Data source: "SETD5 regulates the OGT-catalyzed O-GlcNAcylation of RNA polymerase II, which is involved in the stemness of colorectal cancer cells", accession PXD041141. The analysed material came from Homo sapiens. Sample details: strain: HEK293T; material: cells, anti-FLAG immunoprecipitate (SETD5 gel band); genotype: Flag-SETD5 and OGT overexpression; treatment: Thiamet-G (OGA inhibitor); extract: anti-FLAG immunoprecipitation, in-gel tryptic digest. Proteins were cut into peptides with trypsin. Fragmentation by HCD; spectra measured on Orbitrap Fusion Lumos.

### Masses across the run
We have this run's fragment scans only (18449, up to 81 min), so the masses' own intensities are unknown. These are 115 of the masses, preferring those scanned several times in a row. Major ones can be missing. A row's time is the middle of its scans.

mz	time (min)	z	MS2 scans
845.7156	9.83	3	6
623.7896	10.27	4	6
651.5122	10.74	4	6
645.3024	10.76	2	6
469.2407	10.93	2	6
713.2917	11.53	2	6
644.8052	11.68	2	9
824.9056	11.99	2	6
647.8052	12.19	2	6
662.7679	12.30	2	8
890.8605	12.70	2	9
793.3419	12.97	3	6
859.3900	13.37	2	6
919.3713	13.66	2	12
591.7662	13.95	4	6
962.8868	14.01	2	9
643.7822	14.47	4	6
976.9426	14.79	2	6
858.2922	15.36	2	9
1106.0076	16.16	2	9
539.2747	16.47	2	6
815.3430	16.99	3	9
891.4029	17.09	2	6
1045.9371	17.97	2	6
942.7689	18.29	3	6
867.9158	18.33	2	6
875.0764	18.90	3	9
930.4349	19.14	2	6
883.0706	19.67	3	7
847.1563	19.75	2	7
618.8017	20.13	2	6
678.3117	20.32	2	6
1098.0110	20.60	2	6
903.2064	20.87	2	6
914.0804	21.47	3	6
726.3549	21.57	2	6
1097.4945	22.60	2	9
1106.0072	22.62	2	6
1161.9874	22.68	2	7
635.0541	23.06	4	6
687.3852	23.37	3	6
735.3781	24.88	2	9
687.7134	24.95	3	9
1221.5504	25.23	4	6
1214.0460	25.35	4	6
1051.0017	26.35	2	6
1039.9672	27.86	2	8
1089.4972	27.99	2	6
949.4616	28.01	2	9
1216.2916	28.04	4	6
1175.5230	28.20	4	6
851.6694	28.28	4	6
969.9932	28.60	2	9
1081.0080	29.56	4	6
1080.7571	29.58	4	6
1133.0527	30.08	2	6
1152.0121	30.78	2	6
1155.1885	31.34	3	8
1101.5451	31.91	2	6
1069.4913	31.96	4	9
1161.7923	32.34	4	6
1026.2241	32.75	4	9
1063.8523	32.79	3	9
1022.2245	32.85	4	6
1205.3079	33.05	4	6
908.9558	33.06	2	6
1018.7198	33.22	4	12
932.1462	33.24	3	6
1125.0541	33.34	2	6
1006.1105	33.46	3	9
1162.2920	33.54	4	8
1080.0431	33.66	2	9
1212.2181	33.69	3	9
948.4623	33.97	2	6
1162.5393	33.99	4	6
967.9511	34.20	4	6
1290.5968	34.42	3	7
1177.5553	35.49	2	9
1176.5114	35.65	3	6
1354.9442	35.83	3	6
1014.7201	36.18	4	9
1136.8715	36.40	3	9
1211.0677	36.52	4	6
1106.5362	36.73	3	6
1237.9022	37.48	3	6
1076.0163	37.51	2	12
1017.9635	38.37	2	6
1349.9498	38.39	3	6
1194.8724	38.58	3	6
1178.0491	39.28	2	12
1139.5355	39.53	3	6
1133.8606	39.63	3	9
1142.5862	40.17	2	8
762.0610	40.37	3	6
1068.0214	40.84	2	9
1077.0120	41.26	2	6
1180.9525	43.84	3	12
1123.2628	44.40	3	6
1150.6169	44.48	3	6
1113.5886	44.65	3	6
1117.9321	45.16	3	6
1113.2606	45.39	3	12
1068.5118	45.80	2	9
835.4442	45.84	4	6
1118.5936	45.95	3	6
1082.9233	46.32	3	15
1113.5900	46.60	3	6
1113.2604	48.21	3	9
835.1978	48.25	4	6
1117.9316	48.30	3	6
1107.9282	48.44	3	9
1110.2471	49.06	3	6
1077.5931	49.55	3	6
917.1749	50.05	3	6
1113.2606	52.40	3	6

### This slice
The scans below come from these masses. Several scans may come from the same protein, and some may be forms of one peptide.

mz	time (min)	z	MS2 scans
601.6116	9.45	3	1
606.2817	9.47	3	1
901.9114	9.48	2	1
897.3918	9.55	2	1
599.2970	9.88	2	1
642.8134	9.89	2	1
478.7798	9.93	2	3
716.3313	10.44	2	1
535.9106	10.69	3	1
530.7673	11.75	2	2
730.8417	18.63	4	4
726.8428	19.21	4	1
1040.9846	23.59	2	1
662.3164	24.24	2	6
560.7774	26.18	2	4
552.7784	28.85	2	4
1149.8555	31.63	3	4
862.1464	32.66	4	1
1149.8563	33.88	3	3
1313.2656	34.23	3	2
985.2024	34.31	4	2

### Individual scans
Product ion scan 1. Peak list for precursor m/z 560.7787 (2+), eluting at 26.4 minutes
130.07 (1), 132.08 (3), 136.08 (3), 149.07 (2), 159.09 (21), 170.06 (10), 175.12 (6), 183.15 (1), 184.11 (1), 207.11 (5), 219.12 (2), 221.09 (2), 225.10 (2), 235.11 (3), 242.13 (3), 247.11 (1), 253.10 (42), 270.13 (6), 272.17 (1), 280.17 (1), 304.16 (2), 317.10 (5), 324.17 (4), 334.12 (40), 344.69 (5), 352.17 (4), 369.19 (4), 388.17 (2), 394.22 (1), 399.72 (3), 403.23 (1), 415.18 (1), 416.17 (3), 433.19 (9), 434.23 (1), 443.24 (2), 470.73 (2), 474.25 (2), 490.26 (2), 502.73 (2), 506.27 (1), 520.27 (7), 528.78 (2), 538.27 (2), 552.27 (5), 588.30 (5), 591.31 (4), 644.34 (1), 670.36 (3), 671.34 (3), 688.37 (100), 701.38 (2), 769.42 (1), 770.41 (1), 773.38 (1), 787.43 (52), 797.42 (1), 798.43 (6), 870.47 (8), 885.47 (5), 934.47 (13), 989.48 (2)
Ions assigned:
  159.09 immonium W
  175.12 y1
  219.12 int M(+15.99)V-CO
  247.11 int M(+15.99)V
  270.13 b2-CH4SO
  304.16 y2
  334.12 b2
  344.69 y6^2
  369.19 b3-CH4SO
  394.22 y7^2
  403.23 y3
  415.18 b3-H2O
  433.19 b3
  490.26 y4
  528.78 precursor-CH4SO^2
  552.27 precursor-NH3^2
  591.31 y5
  670.36 y6-H2O
  671.34 y6-NH3
  688.37 y6
  769.42 y7-H2O
  770.41 y7-NH3
  787.43 y7
  870.47 y8-CH4SO
  934.47 y8
Top candidate: WM(+15.99)VPTSVER
Posterior probability: 0.99
Protein: Histone-lysine N-methyltransferase SETD5 (SETD5, Q9C0A6)

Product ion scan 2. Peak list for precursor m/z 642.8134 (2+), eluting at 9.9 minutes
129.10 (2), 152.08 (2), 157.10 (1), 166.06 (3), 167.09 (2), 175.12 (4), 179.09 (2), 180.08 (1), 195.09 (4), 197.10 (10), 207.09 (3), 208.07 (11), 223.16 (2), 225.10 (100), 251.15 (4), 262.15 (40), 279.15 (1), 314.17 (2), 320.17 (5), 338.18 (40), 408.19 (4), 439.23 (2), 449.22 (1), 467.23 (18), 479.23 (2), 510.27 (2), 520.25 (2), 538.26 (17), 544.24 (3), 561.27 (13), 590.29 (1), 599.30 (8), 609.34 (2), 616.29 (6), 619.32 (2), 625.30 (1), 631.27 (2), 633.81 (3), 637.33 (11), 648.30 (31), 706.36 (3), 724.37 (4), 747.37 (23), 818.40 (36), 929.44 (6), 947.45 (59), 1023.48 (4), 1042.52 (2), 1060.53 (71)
Ions assigned:
  175.12 y1
  197.10 a2
  207.09 b2-H2O
  223.16 int HL-CO
  225.10 b2
  251.15 int HL
  262.15 y2
  314.17 int LEA
  320.17 b3-H2O
  338.18 b3
  439.23 a4
  449.22 b4-H2O
  467.23 b4
  510.27 a5
  520.25 b5-H2O
  538.26 b5
  544.24 y5-NH3
  561.27 y5
  590.29 y11-H2O^2
  599.30 y11^2
  609.34 a6
  619.32 b6-H2O
  631.27 y6-NH3
  633.81 precursor-H2O^2
  637.33 b6
  648.30 y6
  706.36 b7-H2O
  724.37 b7
  747.37 y7
  818.40 y8
  929.44 y9-H2O
  947.45 y9
  1023.48 b10
  1042.52 y10-H2O
  1060.53 y10
Top candidate: SHLEAVSPSDSR
Posterior probability: 0.99
Protein: Histone-lysine N-methyltransferase SETD5 (SETD5, Q9C0A6)

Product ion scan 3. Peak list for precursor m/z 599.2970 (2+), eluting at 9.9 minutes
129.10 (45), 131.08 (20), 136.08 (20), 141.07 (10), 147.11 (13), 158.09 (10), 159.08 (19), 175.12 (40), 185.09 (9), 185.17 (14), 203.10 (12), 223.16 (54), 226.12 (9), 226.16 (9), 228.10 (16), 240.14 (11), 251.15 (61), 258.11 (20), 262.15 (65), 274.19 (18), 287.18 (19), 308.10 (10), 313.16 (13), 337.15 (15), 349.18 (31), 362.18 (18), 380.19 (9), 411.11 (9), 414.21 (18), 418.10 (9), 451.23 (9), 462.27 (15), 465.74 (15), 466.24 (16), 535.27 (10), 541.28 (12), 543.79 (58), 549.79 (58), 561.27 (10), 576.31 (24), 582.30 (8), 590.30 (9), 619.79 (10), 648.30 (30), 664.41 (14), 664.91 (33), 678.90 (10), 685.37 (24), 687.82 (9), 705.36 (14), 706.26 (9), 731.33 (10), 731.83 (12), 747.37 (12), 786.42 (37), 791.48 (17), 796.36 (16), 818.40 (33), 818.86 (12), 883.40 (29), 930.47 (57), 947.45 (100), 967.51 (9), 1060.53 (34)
Relative to scan 2, the neutral mass is about 87.03 Da lighter. The peaks in common include that scan's y1, y2, y5, y6, y7, y8, y9 and y10. Shifted by that mass: that scan's b3 to 251.15 (b2 here), b4 to 380.19 (b3 here), b5 to 451.23 (b4 here).
Ions assigned:
  158.09 y1-NH3
  175.12 y1
  223.16 a2
  251.15 b2
  262.15 y2
  362.18 b3-H2O
  380.19 b3
  451.23 b4
  561.27 y5
  590.30 precursor-H2O^2
  648.30 y6
  747.37 y7
  818.40 y8
  947.45 y9
  1060.53 y10
Top candidate: HLEAVSPSDSR
Posterior probability: 0.99
Protein: Histone-lysine N-methyltransferase SETD5 (SETD5, Q9C0A6)

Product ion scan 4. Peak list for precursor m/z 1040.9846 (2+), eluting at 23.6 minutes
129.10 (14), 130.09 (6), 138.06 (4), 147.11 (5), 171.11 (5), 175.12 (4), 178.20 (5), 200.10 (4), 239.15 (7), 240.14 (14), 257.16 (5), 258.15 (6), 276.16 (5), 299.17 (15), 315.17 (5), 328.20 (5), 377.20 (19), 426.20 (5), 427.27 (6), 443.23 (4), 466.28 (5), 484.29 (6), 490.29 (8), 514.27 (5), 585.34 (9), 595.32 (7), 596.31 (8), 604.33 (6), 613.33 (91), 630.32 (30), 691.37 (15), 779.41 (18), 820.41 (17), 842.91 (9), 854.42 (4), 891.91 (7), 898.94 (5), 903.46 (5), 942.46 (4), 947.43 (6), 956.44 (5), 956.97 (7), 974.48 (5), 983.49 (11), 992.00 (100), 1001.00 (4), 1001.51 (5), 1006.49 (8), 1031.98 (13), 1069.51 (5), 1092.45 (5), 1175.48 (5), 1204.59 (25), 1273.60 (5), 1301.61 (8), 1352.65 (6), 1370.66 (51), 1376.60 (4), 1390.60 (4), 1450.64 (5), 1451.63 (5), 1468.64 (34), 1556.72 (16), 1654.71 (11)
Ions assigned:
  129.10 y1-H2O
  130.09 y1-NH3
  147.11 y1
  171.11 b2
  200.10 int AQ
  257.16 int QK
  258.15 y2-H2O
  276.16 y2
  299.17 b3
  315.17 int KGE
  328.20 int AQK
  377.20 y3
  427.27 b4
  443.23 int QKGE
  466.28 b5-H2O
  484.29 b5
  490.29 y4
  585.34 a6
  595.32 b6-H2O
  596.31 b6-NH3
  604.33 y5
  613.33 b6
  691.37 y6
  779.41 b8-H3PO4
  820.41 y7
  842.91 y15-H3PO4^2
  854.42 b16-H3PO4^2
  891.91 y15^2
  942.46 y17-H3PO4^2
  947.43 y16-NH3^2
  992.00 precursor-H3PO4^2
  1006.49 y8
  1031.98 precursor-H2O^2
  1204.59 y10
  1273.60 y11-H3PO4
  1370.66 y12-H3PO4
  1390.60 b12
  1450.64 y12-H2O
  1451.63 y12-NH3
  1468.64 y12
  1556.72 y14-H3PO4
  1654.71 y14
Top candidate: VAQKGEPS(+79.97)PTWESNITEK
Posterior probability: 0.99
Protein: Histone-lysine N-methyltransferase SETD5 (SETD5, Q9C0A6)

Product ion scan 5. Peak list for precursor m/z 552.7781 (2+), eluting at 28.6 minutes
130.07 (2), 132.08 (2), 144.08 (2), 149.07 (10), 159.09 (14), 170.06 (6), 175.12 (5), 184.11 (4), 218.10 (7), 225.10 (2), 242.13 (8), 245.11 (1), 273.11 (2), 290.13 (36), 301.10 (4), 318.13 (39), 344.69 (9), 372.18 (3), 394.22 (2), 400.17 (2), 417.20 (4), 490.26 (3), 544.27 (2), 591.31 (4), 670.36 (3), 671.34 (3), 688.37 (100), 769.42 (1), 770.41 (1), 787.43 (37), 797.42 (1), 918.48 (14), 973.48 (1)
Relative to scan 1, this peptide measures about 16.00 Da lighter. Recurring here: scan 1's y1, y4, y5, y6, y6^2, y7 and y7^2. Shifted by that mass: scan 1's b2 to 318.13, b3 to 417.20, y8 to 918.48.
Ions assigned:
  159.09 immonium W
  175.12 y1
  290.13 a2
  318.13 b2
  344.69 y6^2
  394.22 y7^2
  417.20 b3
  490.26 y4
  544.27 precursor-NH3^2
  591.31 y5
  670.36 y6-H2O
  671.34 y6-NH3
  688.37 y6
  769.42 y7-H2O
  770.41 y7-NH3
  787.43 y7
  918.48 y8
Top candidate: WMVPTSVER
Posterior probability: 0.99
Protein: Histone-lysine N-methyltransferase SETD5 (SETD5, Q9C0A6)

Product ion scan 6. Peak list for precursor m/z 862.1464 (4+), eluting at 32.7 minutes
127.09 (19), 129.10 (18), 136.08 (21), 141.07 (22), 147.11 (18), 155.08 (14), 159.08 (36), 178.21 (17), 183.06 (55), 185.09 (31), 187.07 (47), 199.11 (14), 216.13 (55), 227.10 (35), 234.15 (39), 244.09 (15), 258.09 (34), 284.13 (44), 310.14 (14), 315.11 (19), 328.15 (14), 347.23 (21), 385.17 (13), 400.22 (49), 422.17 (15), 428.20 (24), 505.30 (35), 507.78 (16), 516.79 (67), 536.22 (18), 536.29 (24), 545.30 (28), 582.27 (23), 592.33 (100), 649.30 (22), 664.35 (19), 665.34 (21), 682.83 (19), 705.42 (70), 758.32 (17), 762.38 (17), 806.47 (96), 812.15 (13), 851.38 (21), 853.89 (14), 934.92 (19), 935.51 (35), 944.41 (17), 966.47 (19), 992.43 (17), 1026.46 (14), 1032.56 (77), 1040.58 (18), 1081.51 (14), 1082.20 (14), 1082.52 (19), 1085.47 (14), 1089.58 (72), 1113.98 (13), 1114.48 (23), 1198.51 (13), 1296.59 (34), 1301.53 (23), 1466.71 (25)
Ions assigned:
  127.09 int GP-CO
  129.10 y1-H2O
  147.11 y1
  155.08 int GP
  159.08 a2
  185.09 int PS
  187.07 b2
  199.11 int PT
  216.13 y2-H2O
  227.10 int EP
  234.15 y2
  244.09 int ADG
  284.13 b3
  310.14 int PET-H2O
  328.15 int PET
  347.23 y3
  385.17 int GPET
  505.30 y5
  507.78 y10-H2O^2
  516.79 y10^2
  536.29 y11-H2O^2
  545.30 y11^2
  592.33 y6
  705.42 y7
  806.47 y8
  935.51 y9
  1032.56 y10
  1085.47 b10
  1089.58 y11
  1114.48 b21^2
  1198.51 b23-H2O^2
Top candidate: GEPSPTWESNITEK(+14.02)DSDPADGEGPETLSSALSK
Posterior probability: 0.15
Could also be: GEPSPTWESNITE(+14.02)KDSDPADGEGPETLSSALSK, probability 0.10; GEPSPTWESNITEKDSDPADGE(+14.02)GPETLSSALSK, probability 0.05; none of these, probability 0.70
Protein: Histone-lysine N-methyltransferase SETD5 (SETD5, Q9C0A6), if the peptide is right

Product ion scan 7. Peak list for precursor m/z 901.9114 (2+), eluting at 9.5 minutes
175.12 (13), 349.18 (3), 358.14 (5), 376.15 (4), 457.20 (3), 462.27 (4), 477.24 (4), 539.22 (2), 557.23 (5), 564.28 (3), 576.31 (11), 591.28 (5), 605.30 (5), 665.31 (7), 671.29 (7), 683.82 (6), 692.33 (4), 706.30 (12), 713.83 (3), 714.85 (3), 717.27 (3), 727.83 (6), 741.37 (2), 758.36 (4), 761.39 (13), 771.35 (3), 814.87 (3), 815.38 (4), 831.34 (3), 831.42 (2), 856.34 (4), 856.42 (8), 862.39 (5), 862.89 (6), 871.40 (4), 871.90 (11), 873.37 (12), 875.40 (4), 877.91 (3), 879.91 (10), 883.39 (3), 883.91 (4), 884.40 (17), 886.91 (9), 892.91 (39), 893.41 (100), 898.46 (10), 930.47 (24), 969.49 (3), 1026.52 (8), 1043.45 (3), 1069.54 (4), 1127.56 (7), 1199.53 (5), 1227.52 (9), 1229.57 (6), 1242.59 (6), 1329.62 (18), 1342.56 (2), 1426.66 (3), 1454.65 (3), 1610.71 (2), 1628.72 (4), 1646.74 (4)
Ions assigned:
  175.12 y1
  349.18 y3
  462.27 y4
  539.22 b6-H2O
  557.23 b6
  576.31 y5
  671.29 b12^2
  683.82 y11-NH3^2
  692.33 y11^2
  717.27 b7
  727.83 b13^2
  771.35 b14^2
  814.87 b15^2
  815.38 b15^2 13C
  856.34 b8-NH3
  873.37 b8
  892.91 precursor-H2O^2
  893.41 precursor-NH3^2
  930.47 y8
  1069.54 y9-NH3
  1199.53 a11
  1227.52 b11
  1229.57 y10-NH3
  1426.66 a13
  1454.65 b13
  1610.71 b15-H2O
  1628.72 b15
Top candidate: GTSSSHC(+57.02)RPQENISSR
Posterior probability: 0.99
Protein: Histone-lysine N-methyltransferase SETD5 (SETD5, Q9C0A6)

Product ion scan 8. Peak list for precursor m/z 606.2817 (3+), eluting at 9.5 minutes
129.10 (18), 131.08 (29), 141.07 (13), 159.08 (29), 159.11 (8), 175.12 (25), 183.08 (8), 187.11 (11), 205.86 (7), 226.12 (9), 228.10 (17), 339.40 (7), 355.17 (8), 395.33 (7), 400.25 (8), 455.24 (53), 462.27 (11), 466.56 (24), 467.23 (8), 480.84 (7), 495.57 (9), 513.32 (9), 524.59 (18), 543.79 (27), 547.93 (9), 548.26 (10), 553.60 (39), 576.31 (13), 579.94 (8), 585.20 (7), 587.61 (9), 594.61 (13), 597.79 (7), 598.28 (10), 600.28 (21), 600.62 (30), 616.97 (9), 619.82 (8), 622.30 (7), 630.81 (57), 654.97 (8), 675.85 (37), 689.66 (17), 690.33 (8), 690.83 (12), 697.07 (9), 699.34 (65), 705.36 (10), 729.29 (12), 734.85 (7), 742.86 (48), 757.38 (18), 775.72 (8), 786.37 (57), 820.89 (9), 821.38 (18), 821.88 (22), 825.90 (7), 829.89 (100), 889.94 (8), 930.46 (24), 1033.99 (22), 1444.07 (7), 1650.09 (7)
Compared with scan 7, this peptide measures about 14.02 Da heavier. Recurring here: scan 7's y1, y4, y5 and y8. Moved by the same mass, divided by the ion's charge: scan 7's y11^2 to 699.34.
Ions assigned:
  131.08 a2
  141.07 b2-H2O
  159.08 b2
  175.12 y1
  226.12 int PQ
  228.10 b3-H2O
  462.27 y4
  524.59 y13^3
  543.79 y9^2
  553.60 y14^3
  576.31 y5
  600.28 precursor-H2O^3
  600.62 precursor-NH3^3
  622.30 y10-NH3^2
  630.81 y10^2
  690.33 y11-H2O^2
  690.83 y11-NH3^2
  699.34 y11^2
  705.36 y6
  742.86 y12^2
  786.37 y13^2
  820.89 y14-H2O^2
  821.38 y14-NH3^2
  821.88 y14-NH3^2 13C
  829.89 y14^2
  930.46 y8
Top candidate: GTSSSHC(+71.04)RPQENISSR
Posterior probability: 0.90
Protein: Histone-lysine N-methyltransferase SETD5 (SETD5, Q9C0A6)

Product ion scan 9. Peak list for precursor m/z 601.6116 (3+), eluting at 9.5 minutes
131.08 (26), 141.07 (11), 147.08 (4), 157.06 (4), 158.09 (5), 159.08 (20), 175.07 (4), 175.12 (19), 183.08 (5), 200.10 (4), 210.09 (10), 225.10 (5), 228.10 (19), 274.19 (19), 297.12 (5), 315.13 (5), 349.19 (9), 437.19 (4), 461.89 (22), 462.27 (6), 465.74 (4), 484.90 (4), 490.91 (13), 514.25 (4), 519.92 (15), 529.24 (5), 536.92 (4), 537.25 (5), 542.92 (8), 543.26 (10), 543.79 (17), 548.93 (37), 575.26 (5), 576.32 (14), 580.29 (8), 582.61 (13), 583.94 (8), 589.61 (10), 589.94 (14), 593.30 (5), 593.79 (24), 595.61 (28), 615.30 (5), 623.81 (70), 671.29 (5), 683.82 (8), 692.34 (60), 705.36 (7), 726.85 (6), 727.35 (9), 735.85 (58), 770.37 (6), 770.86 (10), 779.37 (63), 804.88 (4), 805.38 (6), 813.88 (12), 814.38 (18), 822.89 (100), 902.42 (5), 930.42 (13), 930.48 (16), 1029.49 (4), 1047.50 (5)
Same neutral mass as scan 7, in a different charge state and at about the same time. Recurring here: that scan's b12^2, y1, y3, y4, y5, y8 and y11^2.
Ions assigned:
  131.08 a2
  141.07 b2-H2O
  147.08 int SS-CO
  157.06 int SS-H2O
  158.09 y1-NH3
  159.08 b2
  175.07 int SS
  175.12 y1
  225.10 int SH
  228.10 b3-H2O
  315.13 b4-H2O
  349.19 y3
  437.19 b8^2
  462.27 y4
  465.74 y8^2
  519.92 y13^3
  543.79 y9^2
  548.93 y14^3
  576.32 y5
  582.61 y15^3
  595.61 precursor-H2O^3
  615.30 y10-NH3^2
  623.81 y10^2
  671.29 b12^2
  683.82 y11-NH3^2
  692.34 y11^2
  705.36 y6
  726.85 y12-H2O^2
  727.35 y12-NH3^2
  735.85 y12^2
  770.37 y13-H2O^2
  770.86 y13-NH3^2
  779.37 y13^2
  813.88 y14-H2O^2
  814.38 y14-NH3^2
  822.89 y14^2
  930.48 y8
Top candidate: GTSSSHC(+57.02)RPQENISSR
Posterior probability: 0.99
Protein: Histone-lysine N-methyltransferase SETD5 (SETD5, Q9C0A6)

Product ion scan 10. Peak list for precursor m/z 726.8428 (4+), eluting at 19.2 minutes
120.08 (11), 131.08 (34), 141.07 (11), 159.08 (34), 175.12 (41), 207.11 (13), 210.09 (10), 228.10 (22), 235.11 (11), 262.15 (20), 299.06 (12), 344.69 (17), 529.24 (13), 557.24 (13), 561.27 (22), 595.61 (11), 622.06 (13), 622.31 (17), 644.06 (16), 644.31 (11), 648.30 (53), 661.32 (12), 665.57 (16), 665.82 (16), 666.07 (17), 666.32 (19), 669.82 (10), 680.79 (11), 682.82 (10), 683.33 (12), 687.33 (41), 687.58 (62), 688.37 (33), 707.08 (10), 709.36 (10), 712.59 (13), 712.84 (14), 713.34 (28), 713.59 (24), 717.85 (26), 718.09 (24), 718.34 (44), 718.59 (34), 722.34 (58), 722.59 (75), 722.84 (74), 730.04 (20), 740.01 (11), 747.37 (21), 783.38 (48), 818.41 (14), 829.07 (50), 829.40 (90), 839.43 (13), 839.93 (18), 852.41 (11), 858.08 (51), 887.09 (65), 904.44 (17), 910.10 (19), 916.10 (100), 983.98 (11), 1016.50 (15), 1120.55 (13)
Compared with scan 1, the neutral mass is about 1783.80 Da heavier. Recurring here: scan 1's y1, y6 and y6^2.
Ions assigned:
  131.08 a2
  141.07 b2-H2O
  159.08 b2
  175.12 y1
  228.10 b3-H2O
  344.69 y6^2
  529.24 a6
  557.24 b6
  595.61 b16^3
  665.57 y22^4
  665.82 y22^4 13C
  666.07 y22^4 13C2
  666.32 y22^4 13C3
  687.33 y23^4
  687.58 y23^4 13C
  688.37 y6
  712.59 y24^4
  712.84 y24^4 13C
  722.34 precursor-H2O^4
  722.59 precursor-NH3^4
  722.84 precursor-NH3^4 13C
  730.04 y18^3
  783.38 y19^3
  829.07 y20^3
  829.40 y20^3 13C
  839.43 y14^2
  839.93 y14^2 13C
  858.08 y21^3
  887.09 y22^3
  916.10 y23^3
  1016.50 y17^2
  1120.55 y9
Top candidate: GTSSSHC(+57.02)RPQENISSRWM(+15.99)VPTSVER
Posterior probability: 0.90
Protein: Histone-lysine N-methyltransferase SETD5 (SETD5, Q9C0A6)

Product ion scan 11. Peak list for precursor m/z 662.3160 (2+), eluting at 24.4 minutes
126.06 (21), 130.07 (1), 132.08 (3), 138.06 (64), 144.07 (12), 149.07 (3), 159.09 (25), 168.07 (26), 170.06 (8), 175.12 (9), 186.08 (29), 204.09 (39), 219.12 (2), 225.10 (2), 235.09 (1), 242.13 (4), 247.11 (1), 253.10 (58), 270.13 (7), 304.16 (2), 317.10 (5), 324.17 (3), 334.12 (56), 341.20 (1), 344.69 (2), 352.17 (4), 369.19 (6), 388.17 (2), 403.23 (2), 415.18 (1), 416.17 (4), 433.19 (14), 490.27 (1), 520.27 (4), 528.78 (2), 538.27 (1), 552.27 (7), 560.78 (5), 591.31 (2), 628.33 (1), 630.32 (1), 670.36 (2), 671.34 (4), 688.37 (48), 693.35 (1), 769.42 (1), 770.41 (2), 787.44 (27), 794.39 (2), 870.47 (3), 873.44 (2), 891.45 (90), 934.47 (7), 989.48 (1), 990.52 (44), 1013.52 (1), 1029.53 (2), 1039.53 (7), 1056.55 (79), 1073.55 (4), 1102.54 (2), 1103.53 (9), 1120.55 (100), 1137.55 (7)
Ions assigned:
  138.06 oxonium HexNAc fragment
  144.07 oxonium HexNAc fragment
  159.09 immonium W
  168.07 oxonium HexNAc-2H2O
  175.12 y1
  186.08 oxonium HexNAc-H2O
  204.09 oxonium HexNAc
  219.12 int M(+15.99)V-CO
  247.11 int M(+15.99)V
  270.13 b2-CH4SO
  304.16 y2
  334.12 b2
  344.69 y6^2
  369.19 b3-CH4SO
  403.23 y3
  415.18 b3-H2O
  433.19 b3
  490.27 y4
  560.78 Y0^2
  591.31 y5
  630.32 precursor-CH4SO^2
  670.36 y6-H2O
  671.34 y6-NH3
  688.37 y6
  769.42 y7-H2O
  770.41 y7-NH3
  787.44 y7
  870.47 y8-CH4SO
  934.47 y8
  1120.55 Y0
Top candidate: WM(+15.99)VPTSVER with O-linked sugar of composition HexNAc1 (+203.079 Da) (unlocalised)
Posterior probability: 0.90
Protein: Histone-lysine N-methyltransferase SETD5 (SETD5, Q9C0A6)

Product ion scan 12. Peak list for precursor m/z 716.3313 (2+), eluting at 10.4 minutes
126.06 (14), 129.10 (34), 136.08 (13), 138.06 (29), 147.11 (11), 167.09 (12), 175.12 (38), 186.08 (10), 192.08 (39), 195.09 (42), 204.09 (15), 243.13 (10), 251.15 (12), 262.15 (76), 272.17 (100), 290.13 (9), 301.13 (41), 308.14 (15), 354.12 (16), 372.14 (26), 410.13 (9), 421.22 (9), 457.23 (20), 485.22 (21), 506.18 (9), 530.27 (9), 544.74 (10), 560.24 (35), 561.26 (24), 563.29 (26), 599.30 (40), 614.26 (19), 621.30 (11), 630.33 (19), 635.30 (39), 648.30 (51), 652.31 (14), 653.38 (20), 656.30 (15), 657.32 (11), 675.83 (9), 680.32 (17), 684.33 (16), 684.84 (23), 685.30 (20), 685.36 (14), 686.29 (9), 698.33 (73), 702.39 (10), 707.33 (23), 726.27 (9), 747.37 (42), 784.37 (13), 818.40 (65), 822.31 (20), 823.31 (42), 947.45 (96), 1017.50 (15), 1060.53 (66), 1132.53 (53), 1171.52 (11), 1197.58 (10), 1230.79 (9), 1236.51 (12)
Compared with scan 2, this peptide measures about 147.04 Da heavier. Recurring here: that scan's y2, y5, y6, y7, y8, y9, y10 and y11^2. Shifted by that mass: that scan's b2 to 372.14 (b3 here), b3 to 485.22 (b4 here), b4 to 614.26 (b5 here), b5 to 685.30 (b6 here), b6 to 784.37 (b7 here).
Ions assigned:
  175.12 y1
  262.15 y2
  308.14 b3-CH4SO
  354.12 b3-H2O
  372.14 b3
  421.22 b4-CH4SO
  457.23 a4
  485.22 b4
  561.26 y5
  599.30 y11^2
  614.26 b5
  621.30 b6-CH4SO
  648.30 y6
  684.33 precursor-CH4SO^2
  684.84 precursor-CH4SO^2 13C
  685.30 b6
  707.33 precursor-H2O^2
  747.37 y7
  784.37 b7
  818.40 y8
  947.45 y9
  1060.53 y10
  1197.58 y11
Top candidate: M(+15.99)SHLEAVSPSDSR
Posterior probability: 0.98
Protein: Histone-lysine N-methyltransferase SETD5 (SETD5, Q9C0A6)

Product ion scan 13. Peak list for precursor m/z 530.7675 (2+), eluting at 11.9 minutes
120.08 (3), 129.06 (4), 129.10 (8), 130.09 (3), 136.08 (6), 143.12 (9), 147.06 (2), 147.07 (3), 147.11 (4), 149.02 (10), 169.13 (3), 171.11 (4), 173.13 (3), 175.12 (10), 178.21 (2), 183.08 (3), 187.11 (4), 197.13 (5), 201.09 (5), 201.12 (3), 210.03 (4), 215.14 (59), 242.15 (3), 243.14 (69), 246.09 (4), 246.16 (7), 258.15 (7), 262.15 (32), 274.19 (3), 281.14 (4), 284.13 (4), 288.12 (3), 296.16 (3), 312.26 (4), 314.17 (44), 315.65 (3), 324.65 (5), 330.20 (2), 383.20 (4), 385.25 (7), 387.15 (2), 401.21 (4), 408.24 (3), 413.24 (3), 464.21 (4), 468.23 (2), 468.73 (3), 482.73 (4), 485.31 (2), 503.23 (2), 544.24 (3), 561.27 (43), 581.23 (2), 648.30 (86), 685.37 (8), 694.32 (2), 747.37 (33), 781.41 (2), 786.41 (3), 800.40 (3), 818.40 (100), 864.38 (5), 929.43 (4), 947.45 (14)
Relative to scan 3, the neutral mass is about 137.06 Da lighter. Shared peaks include scan 3's y1, y2, y5, y6, y7, y8 and y9. Shifted by that mass: scan 3's b3 to 243.14 (b2 here), b4 to 314.17 (b3 here).
Ions assigned:
  143.12 int AV-CO
  171.11 int AV
  175.12 y1
  183.08 int EA-H2O
  187.11 int VS
  201.09 int EA
  215.14 a2
  243.14 b2
  258.15 int AVS
  262.15 y2
  281.14 y5^2
  296.16 b3-H2O
  314.17 b3
  315.65 y6-H2O^2
  324.65 y6^2
  385.25 a4
  387.15 int SPSD
  413.24 b4
  464.21 y4
  544.24 y5-NH3
  561.27 y5
  648.30 y6
  747.37 y7
  800.40 y8-H2O
  818.40 y8
  929.43 y9-H2O
  947.45 y9
Top candidate: LEAVSPSDSR
Posterior probability: 0.99
Protein: Histone-lysine N-methyltransferase SETD5 (SETD5, Q9C0A6)

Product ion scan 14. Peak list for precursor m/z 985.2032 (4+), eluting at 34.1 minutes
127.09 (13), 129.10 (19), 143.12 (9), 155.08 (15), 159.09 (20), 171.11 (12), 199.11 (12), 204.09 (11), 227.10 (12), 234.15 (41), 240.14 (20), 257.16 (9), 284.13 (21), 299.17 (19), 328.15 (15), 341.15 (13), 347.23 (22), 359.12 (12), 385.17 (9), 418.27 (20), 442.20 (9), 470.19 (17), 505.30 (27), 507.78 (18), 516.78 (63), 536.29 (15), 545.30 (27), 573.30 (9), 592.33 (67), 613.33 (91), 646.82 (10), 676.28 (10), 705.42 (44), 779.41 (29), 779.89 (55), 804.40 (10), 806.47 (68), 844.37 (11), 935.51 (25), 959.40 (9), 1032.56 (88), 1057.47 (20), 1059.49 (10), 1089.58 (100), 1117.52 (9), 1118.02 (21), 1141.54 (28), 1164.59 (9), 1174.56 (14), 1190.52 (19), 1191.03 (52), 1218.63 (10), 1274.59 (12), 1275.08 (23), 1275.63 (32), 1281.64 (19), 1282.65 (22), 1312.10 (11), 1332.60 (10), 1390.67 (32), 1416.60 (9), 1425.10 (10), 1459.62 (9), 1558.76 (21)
Compared with scan 4, the neutral mass is about 1856.83 Da heavier. Recurring here: scan 4's b2, b3 and b6.
Ions assigned:
  127.09 int GP-CO
  129.10 y1-H2O
  143.12 a2
  155.08 int GP
  159.09 immonium W
  171.11 b2
  199.11 int PT
  227.10 int EP
  234.15 y2
  257.16 int QK
  284.13 int GEP
  299.17 b3
  328.15 int PET
  341.15 int PADG
  347.23 y3
  359.12 int DGEG
  385.17 int GPET
  418.27 y4
  470.19 int PADGE
  505.30 y5
  507.78 y10-H2O^2
  516.78 y10^2
  536.29 y11-H2O^2
  545.30 y11^2
  592.33 y6
  613.33 b6
  646.82 b12-H3PO4^2
  705.42 y7
  779.41 b8-H3PO4
  779.89 y16^2
  806.47 y8
  844.37 b15-NH3^2
  935.51 y9
  1032.56 y10
  1057.47 b10-H2O
  1089.58 y11
  1117.52 y22^2
  1118.02 y22^2 13C
  1141.54 b21-H3PO4^2
  1190.52 b21^2
  1191.03 b21^2 13C
  1218.63 y12
  1390.67 y14
  1416.60 b26-NH3^2
  1425.10 b26^2
  1459.62 b13-H2O
  1558.76 y16
Top candidate: VAQKGEPS(+79.97)PTWESNITEKDSDPADGEGPETLSSALSK
Posterior probability: 0.95
Protein: Histone-lysine N-methyltransferase SETD5 (SETD5, Q9C0A6)

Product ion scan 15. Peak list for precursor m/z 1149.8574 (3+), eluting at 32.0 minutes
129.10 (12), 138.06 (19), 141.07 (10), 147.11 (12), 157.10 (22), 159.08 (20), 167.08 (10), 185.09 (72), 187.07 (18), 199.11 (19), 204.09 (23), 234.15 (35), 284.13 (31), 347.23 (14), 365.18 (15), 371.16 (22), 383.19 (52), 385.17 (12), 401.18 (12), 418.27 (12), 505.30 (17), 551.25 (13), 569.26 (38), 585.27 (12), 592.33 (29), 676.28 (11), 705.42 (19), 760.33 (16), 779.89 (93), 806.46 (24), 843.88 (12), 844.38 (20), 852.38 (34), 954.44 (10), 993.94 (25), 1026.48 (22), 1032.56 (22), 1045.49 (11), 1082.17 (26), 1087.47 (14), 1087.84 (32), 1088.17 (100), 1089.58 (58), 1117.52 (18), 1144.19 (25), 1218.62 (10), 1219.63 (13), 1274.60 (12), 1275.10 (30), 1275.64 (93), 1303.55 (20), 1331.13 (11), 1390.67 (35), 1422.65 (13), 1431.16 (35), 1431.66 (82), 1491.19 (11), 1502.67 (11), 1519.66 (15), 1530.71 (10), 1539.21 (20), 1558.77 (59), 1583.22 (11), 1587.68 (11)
Compared with scan 14, the neutral mass is about 490.23 Da lighter. Shared peaks include scan 14's y8, y10, y11, y12, y14, y16, y16^2 and y22^2.
Ions assigned:
  129.10 y1-H2O
  147.11 y1
  157.10 int PS-CO
  159.08 a2
  167.08 int PS-H2O
  185.09 int PS
  187.07 b2
  199.11 int PT
  234.15 y2
  284.13 b3
  347.23 y3
  371.16 b4
  383.19 int PSPT
  385.17 int GPET
  401.18 int PTW(+15.99)
  418.27 y4
  505.30 y5
  551.25 b6-H2O
  569.26 b6
  585.27 int PSPTW(+15.99)
  592.33 y6
  705.42 y7
  779.89 y16^2
  806.46 y8
  844.38 b15^2
  993.94 b18^2
  1032.56 y10
  1087.84 y31^3
  1088.17 y31^3 13C
  1089.58 y11
  1117.52 y22^2
  1144.19 precursor-NH3^3
  1218.62 y12
  1274.60 y25^2
  1275.10 y25^2 13C
  1275.64 y13
  1390.67 y14
  1431.16 y27-H2O^2
  1431.66 y27-NH3^2
  1530.71 y29-NH3^2
  1539.21 y29^2
  1558.77 y16
Top candidate: GEPSPTW(+15.99)ESNITEKDSDPADGEGPETLSSALSK
Posterior probability: 0.70
Could also be: none of these, probability 0.30
Protein: Histone-lysine N-methyltransferase SETD5 (SETD5, Q9C0A6), if the peptide is right

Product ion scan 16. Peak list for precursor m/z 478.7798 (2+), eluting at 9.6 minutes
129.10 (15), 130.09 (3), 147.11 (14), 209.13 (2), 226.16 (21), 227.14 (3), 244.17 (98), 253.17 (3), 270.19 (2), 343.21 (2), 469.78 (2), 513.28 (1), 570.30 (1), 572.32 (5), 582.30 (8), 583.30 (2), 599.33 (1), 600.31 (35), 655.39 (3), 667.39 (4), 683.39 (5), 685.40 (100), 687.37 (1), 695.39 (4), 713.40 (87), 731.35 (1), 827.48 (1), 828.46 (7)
Ions assigned:
  129.10 y1-H2O
  130.09 y1-NH3
  147.11 y1
  226.16 y2-H2O
  227.14 y2-NH3
  244.17 y2
  253.17 b2-NH3
  270.19 b2
  469.78 precursor-H2O^2
  513.28 b5
  572.32 a6
  582.30 b6-H2O
  600.31 b6
  685.40 a7
  687.37 y7
  695.39 b7-H2O
  713.40 b7
Top candidate: LREGGSIPK
Posterior probability: 0.99
Protein: Histone-lysine N-methyltransferase SETD5 (SETD5, Q9C0A6)

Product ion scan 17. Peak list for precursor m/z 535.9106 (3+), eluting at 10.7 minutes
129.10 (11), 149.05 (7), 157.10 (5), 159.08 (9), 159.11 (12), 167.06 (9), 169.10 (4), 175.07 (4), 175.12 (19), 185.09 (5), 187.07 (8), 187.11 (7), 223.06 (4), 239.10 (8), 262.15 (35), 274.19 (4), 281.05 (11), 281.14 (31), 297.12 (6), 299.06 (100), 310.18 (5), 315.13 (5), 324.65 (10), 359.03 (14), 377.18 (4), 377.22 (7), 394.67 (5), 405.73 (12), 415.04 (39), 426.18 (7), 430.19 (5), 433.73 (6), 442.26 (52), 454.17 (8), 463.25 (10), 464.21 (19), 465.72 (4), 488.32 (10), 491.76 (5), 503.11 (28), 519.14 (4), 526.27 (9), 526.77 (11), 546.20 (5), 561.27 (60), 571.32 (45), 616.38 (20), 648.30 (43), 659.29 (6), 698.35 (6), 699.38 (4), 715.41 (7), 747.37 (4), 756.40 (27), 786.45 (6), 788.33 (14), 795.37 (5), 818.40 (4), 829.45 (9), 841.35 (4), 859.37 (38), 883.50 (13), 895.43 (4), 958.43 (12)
Compared with scan 12, this peptide measures about 174.06 Da heavier. Shared peaks include that scan's y1, y2, y5, y6, y7 and y8. Shifted by that mass: that scan's b3 to 546.20 (b5 here), b4 to 659.29 (b6 here), b5 to 788.33 (b7 here), b6 to 859.37 (b8 here), b7 to 958.43 (b9 here).
Ions assigned:
  175.07 b2
  175.12 y1
  262.15 y2
  281.14 y5^2
  324.65 y6^2
  377.18 y3
  394.67 b7^2
  430.19 b8^2
  464.21 y4
  546.20 b5
  561.27 y5
  648.30 y6
  659.29 b6
  747.37 y7
  788.33 b7
  795.37 b8-CH4SO
  818.40 y8
  841.35 b8-H2O
  859.37 b8
  958.43 b9
Top candidate: SSM(+15.99)SHLEAVSPSDSR
Posterior probability: 0.90
Could also be: SSMSH(+15.99)LEAVSPSDSR, probability 0.05
Protein: Histone-lysine N-methyltransferase SETD5 (SETD5, Q9C0A6)

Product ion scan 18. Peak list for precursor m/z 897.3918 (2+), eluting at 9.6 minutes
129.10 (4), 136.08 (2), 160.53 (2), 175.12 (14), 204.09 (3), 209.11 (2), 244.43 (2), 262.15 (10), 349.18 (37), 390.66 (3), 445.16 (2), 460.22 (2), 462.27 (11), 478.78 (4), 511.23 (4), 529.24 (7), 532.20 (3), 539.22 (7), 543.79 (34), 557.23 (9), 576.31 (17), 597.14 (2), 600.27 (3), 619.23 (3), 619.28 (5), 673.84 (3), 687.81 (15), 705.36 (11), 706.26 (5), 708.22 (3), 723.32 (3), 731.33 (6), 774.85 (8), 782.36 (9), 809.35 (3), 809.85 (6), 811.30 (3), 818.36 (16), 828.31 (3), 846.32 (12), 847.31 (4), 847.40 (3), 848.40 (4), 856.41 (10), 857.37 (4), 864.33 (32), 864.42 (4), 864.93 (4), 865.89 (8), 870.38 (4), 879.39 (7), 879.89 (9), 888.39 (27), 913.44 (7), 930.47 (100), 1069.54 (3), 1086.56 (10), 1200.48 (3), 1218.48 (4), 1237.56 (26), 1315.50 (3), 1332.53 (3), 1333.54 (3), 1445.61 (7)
Compared with scan 7, the neutral mass is about 9.04 Da lighter. The peaks in common include that scan's b6, y1, y3, y4, y5 and y8. Shifted by that mass, divided by the ion's charge: scan 7's b7 to 708.22, b8 to 864.33, b11 to 1218.48, b13 to 1445.61, b13^2 to 723.32.
Ions assigned:
  175.12 y1
  262.15 y2
  349.18 y3
  445.16 int HC(+47.98)R
  462.27 y4
  529.24 a6
  532.20 int SHC(+47.98)R
  539.22 b6-H2O
  543.79 y9^2
  557.23 b6
  576.31 y5
  619.28 y10^2
  687.81 y11^2
  705.36 y6
  708.22 b7
  723.32 b13^2
  731.33 y12^2
  774.85 y13^2
  809.35 y14-H2O^2
  809.85 y14-NH3^2
  818.36 y14^2
  846.32 b8-H2O
  864.33 b8
  888.39 precursor-H2O^2
  913.44 y8-NH3
  930.47 y8
  1069.54 y9-NH3
  1086.56 y9
  1200.48 b11-H2O
  1218.48 b11
  1237.56 y10
  1315.50 b12-NH3
  1332.53 b12
  1333.54 b12 13C
  1445.61 b13
Top candidate: GTSSSHC(+47.98)RPQENISSR
Posterior probability: 0.90
Protein: Histone-lysine N-methyltransferase SETD5 (SETD5, Q9C0A6)

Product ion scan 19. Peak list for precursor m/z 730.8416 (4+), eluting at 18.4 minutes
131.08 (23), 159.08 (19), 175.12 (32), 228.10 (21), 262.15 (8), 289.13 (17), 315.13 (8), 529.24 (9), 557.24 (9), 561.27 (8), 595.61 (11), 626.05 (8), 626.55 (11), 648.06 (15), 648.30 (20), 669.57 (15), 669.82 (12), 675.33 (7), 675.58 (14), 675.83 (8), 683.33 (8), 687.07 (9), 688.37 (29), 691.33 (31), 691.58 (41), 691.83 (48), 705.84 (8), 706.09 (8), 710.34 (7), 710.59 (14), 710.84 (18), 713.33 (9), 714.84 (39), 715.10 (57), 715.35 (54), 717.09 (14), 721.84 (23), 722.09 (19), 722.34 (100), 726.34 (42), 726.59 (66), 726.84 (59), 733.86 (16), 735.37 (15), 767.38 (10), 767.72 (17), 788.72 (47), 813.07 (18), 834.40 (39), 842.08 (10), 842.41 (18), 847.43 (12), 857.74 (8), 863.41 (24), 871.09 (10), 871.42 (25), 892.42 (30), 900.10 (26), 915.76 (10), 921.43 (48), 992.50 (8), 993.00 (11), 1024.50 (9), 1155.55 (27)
Relative to scan 10, the neutral mass is about 16.00 Da heavier. Shared peaks include scan 10's b2, b6, b16^3, y1 and y6. Shifted by that mass, divided by the ion's charge: that scan's y14^2 to 847.43, y17^2 to 1024.50, y18^3 to 735.37, y19^3 to 788.72, y20^3 to 834.40.
Ions assigned:
  131.08 a2
  159.08 b2
  175.12 y1
  228.10 b3-H2O
  315.13 b4-H2O
  529.24 a6
  557.24 b6
  595.61 b16^3
  669.57 y22^4
  669.82 y22^4 13C
  683.33 y17^3
  688.37 y6
  691.33 y23^4
  691.58 y23^4 13C
  691.83 y23^4 13C2
  714.84 precursor-CH4SO^4
  715.10 precursor-CH4SO^4 13C
  715.35 precursor-CH4SO^4 13C2
  726.34 precursor-H2O^4
  726.59 precursor-NH3^4
  726.84 precursor-NH3^4 13C
  733.86 y12^2
  735.37 y18^3
  788.72 y19^3
  834.40 y20^3
  847.43 y14^2
  863.41 y21^3
  892.42 y22^3
  921.43 y23^3
  992.50 y17-CH4SO^2
  993.00 y17-CH4SO^2 13C
  1024.50 y17^2
Top candidate: GTSSSHC(+57.02)RPQENISSRW(+15.99)M(+15.99)VPTSVER
Posterior probability: 0.70
Could also be: none of these, probability 0.30
Protein: Histone-lysine N-methyltransferase SETD5 (SETD5, Q9C0A6), if the peptide is right

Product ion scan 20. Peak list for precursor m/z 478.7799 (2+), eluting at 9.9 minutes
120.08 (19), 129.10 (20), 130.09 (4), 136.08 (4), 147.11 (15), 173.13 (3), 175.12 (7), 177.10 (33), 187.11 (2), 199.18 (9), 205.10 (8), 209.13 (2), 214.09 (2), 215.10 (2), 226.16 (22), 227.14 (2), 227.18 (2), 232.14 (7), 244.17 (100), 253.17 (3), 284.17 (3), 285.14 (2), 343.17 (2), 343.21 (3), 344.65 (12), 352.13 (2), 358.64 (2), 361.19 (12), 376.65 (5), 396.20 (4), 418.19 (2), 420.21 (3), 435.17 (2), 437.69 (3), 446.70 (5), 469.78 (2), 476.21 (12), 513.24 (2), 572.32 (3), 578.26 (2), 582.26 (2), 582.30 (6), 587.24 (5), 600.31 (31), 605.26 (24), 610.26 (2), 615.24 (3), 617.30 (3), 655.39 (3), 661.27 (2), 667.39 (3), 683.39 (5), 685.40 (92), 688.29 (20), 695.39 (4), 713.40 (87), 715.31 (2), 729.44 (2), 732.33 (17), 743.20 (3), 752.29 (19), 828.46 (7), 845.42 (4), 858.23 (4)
Same precursor as scan 16 and at about the same time. Recurring here: scan 16's b6, b7, y1 and y2.
Ions assigned:
  129.10 y1-H2O
  130.09 y1-NH3
  147.11 y1
  226.16 y2-H2O
  227.14 y2-NH3
  244.17 y2
  253.17 b2-NH3
  343.17 int REG
  469.78 precursor-H2O^2
  572.32 a6
  582.30 b6-H2O
  600.31 b6
  685.40 a7
  695.39 b7-H2O
  713.40 b7
Top candidate: LREGGSIPK
Posterior probability: 0.90
Protein: Histone-lysine N-methyltransferase SETD5 (SETD5, Q9C0A6)

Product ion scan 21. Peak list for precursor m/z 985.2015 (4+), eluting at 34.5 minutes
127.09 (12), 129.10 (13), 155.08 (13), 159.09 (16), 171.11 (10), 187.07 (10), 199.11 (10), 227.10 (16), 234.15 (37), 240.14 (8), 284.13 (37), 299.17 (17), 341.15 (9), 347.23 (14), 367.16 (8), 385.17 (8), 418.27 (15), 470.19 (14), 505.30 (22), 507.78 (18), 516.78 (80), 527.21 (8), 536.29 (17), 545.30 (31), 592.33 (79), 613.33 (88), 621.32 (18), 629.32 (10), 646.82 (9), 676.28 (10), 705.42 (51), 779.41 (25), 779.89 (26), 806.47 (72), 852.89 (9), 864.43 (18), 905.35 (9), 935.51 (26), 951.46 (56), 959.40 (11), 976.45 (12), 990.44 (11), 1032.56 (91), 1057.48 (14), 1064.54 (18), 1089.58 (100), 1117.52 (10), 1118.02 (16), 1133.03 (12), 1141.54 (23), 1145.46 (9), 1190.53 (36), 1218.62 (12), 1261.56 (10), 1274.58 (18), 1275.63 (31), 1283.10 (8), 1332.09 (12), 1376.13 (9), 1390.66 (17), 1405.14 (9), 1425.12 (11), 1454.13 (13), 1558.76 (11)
Same precursor as scan 14 and at about the same time. The peaks in common include that scan's y10, y10^2, y11, y11^2, y12, y16, y16^2 and y22^2.
Ions assigned:
  127.09 int GP-CO
  129.10 y1-H2O
  155.08 int GP
  159.09 immonium W
  171.11 b2
  187.07 int GE
  199.11 int PT
  227.10 int EP
  234.15 y2
  284.13 int GEP
  299.17 b3
  341.15 int PADG
  347.23 y3
  385.17 int GPET
  418.27 y4
  470.19 int PADGE
  505.30 y5
  507.78 y10-H2O^2
  516.78 y10^2
  527.21 int PADGEG
  536.29 y11-H2O^2
  545.30 y11^2
  592.33 y6
  613.33 b6
  629.32 y13-H2O^2
  646.82 b12-H3PO4^2
  705.42 y7
  779.41 b8-H3PO4
  779.89 y16^2
  806.47 y8
  852.89 b15^2
  935.51 y9
  1032.56 y10
  1057.48 b10-H2O
  1089.58 y11
  1117.52 y22^2
  1118.02 y22^2 13C
  1141.54 b21-H3PO4^2
  1190.53 b21^2
  1218.62 y12
  1261.56 b11
  1283.10 b24-H3PO4^2
  1332.09 b24^2
  1376.13 b26-H3PO4^2
  1425.12 b26^2
  1558.76 y16
Top candidate: VAQKGEPS(+79.97)PTWESNITEKDSDPADGEGPETLSSALSK
Posterior probability: 0.98
Protein: Histone-lysine N-methyltransferase SETD5 (SETD5, Q9C0A6)

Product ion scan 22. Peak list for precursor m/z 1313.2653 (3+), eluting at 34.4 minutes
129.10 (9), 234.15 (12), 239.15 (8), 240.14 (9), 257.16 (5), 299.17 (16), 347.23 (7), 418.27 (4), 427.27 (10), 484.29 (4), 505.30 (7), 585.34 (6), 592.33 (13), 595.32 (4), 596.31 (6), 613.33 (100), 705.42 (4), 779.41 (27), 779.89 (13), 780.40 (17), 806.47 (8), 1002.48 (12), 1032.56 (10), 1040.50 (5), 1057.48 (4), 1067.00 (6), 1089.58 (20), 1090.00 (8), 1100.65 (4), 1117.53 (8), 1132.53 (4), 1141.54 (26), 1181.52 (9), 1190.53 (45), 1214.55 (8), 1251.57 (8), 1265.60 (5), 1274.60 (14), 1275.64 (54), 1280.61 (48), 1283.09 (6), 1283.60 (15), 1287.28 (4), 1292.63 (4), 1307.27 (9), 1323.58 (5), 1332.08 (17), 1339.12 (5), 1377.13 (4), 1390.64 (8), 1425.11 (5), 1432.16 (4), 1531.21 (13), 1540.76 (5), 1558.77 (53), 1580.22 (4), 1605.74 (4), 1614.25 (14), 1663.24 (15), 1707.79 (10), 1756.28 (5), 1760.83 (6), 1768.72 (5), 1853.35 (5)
The same neutral mass as scan 21, in a different charge state and at about the same time. Recurring here: that scan's y6, y7, y8, y10, y11, y16, y16^2 and y22^2.
Ions assigned:
  129.10 y1-H2O
  234.15 y2
  257.16 int QK
  299.17 b3
  347.23 y3
  418.27 y4
  427.27 b4
  484.29 b5
  505.30 y5
  585.34 a6
  592.33 y6
  595.32 b6-H2O
  596.31 b6-NH3
  613.33 b6
  705.42 y7
  779.41 b8-H3PO4
  779.89 y16^2
  780.40 y16^2 13C
  806.47 y8
  1002.48 y20^2
  1032.56 y10
  1040.50 b19-H3PO4^2
  1057.48 b10-H2O
  1067.00 y21^2
  1089.58 y11
  1117.53 y22^2
  1141.54 b21-H3PO4^2
  1181.52 b21-H2O^2
  1190.53 b21^2
  1265.60 y25-H2O^2
  1274.60 y25^2
  1275.64 y13
  1280.61 precursor-H3PO4^3
  1283.09 b24-H3PO4^2
  1283.60 b24-H3PO4^2 13C
  1292.63 b12-H3PO4
  1307.27 precursor-H2O^3
  1323.58 b24-NH3^2
  1332.08 b24^2
  1339.12 y26^2
  1425.11 b26^2
  1432.16 y27^2
  1531.21 y29^2
  1540.76 y16-H2O
  1558.77 y16
  1614.25 y31-H3PO4^2
  1663.24 y31^2
  1756.28 y33^2
  1760.83 y18
Top candidate: VAQKGEPS(+79.97)PTWESNITEKDSDPADGEGPETLSSALSK
Posterior probability: 0.98
Protein: Histone-lysine N-methyltransferase SETD5 (SETD5, Q9C0A6)

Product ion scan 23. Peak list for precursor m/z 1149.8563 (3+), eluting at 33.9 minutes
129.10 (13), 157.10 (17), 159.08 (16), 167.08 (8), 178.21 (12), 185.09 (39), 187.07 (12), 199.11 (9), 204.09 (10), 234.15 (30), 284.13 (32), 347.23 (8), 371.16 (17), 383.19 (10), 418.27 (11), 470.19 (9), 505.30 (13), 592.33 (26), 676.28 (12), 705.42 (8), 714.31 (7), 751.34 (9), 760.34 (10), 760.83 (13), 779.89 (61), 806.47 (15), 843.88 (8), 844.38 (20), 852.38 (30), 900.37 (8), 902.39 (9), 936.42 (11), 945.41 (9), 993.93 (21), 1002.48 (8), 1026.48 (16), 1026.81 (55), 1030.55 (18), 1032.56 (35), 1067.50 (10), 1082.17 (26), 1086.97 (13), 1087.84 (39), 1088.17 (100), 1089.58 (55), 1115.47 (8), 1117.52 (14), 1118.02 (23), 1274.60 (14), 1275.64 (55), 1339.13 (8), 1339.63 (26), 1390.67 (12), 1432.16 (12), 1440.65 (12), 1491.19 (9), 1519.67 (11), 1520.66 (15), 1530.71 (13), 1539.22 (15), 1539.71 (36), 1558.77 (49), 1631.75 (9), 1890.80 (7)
Compared with scan 22, the neutral mass is about 490.23 Da lighter. Recurring here: that scan's y11, y13, y16, y16^2, y20^2, y22^2, y25^2 and y26^2. Shifted by that mass, divided by the ion's charge: that scan's b21^2 to 945.41 (b17^2 here), b24^2 to 1086.97 (b20^2 here).
Ions assigned:
  129.10 y1-H2O
  157.10 int PS-CO
  159.08 a2
  167.08 int PS-H2O
  185.09 int PS
  187.07 b2
  199.11 int PT
  234.15 y2
  284.13 b3
  347.23 y3
  371.16 b4
  383.19 int PSPT
  418.27 y4
  470.19 int PADGE
  505.30 y5
  592.33 y6
  705.42 y7
  714.31 int PSPTW(+15.99)E
  779.89 y16^2
  806.47 y8
  844.38 b15^2
  900.37 b8
  945.41 b17^2
  993.93 b18^2
  1002.48 y20^2
  1032.56 y10
  1086.97 b20^2
  1087.84 y31^3
  1088.17 y31^3 13C
  1089.58 y11
  1115.47 b21^2
  1117.52 y22^2
  1118.02 y22^2 13C
  1274.60 y25^2
  1275.64 y13
  1339.13 y26^2
  1390.67 y14
  1530.71 y29-NH3^2
  1539.22 y29^2
  1539.71 y29^2 13C
  1558.77 y16
Top candidate: GEPSPTW(+15.99)ESNITEKDSDPADGEGPETLSSALSK
Posterior probability: 0.55
Could also be: GEPSP(+15.99)TWESNITEKDSDPADGEGPETLSSALSK, probability 0.20; none of these, probability 0.25
Protein: Histone-lysine N-methyltransferase SETD5 (SETD5, Q9C0A6), if the peptide is right

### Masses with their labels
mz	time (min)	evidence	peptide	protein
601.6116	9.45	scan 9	GTSSSHC(+57.02)RPQENISSR	SETD5
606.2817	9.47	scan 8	GTSSSHC(+71.04)RPQENISSR	SETD5
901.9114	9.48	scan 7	GTSSSHC(+57.02)RPQENISSR	SETD5
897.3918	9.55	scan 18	GTSSSHC(+47.98)RPQENISSR	SETD5
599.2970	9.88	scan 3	HLEAVSPSDSR	SETD5
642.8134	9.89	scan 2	SHLEAVSPSDSR	SETD5
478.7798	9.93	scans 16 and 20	LREGGSIPK	SETD5
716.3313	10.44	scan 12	M(+15.99)SHLEAVSPSDSR	SETD5
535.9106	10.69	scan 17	SSM(+15.99)SHLEAVSPSDSR (site uncertain)	SETD5
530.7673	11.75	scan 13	LEAVSPSDSR	SETD5
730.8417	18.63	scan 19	GTSSSHC(+57.02)RPQENISSRW(+15.99)M(+15.99)VPTSVER (uncertain)	SETD5, if the peptide is right
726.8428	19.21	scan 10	GTSSSHC(+57.02)RPQENISSRWM(+15.99)VPTSVER	SETD5
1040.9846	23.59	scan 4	VAQKGEPS(+79.97)PTWESNITEK	SETD5
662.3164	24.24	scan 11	WM(+15.99)VPTSVER with O-linked sugar of composition HexNAc1 (+203.079 Da) (unlocalised)	SETD5
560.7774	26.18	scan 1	WM(+15.99)VPTSVER	SETD5
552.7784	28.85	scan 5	WMVPTSVER	SETD5
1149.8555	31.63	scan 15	GEPSPTW(+15.99)ESNITEKDSDPADGEGPETLSSALSK (uncertain)	SETD5, if the peptide is right
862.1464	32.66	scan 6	GEPSPTWESNITEK(+14.02)DSDPADGEGPETLSSALSK (only a guess)	SETD5, if the peptide is right
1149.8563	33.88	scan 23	GEPSPTW(+15.99)ESNITEKDSDPADGEGPETLSSALSK (uncertain)	SETD5, if the peptide is right
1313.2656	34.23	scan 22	VAQKGEPS(+79.97)PTWESNITEKDSDPADGEGPETLSSALSK	SETD5
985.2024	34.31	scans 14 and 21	VAQKGEPS(+79.97)PTWESNITEKDSDPADGEGPETLSSALSK	SETD5

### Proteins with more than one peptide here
- Scans 1, 2, 3, 4, 5, 7, 8, 9, 10, 11, 12, 13, 14, 16, 17, 18, 20, 21 and 22: 11 peptides of Histone-lysine N-methyltransferase SETD5 (SETD5, Q9C0A6). These scans cover residues 1135-1183 and 1191-1227 of its 1442 residues. Scans 6, 15, 19 and 23 may belong here too.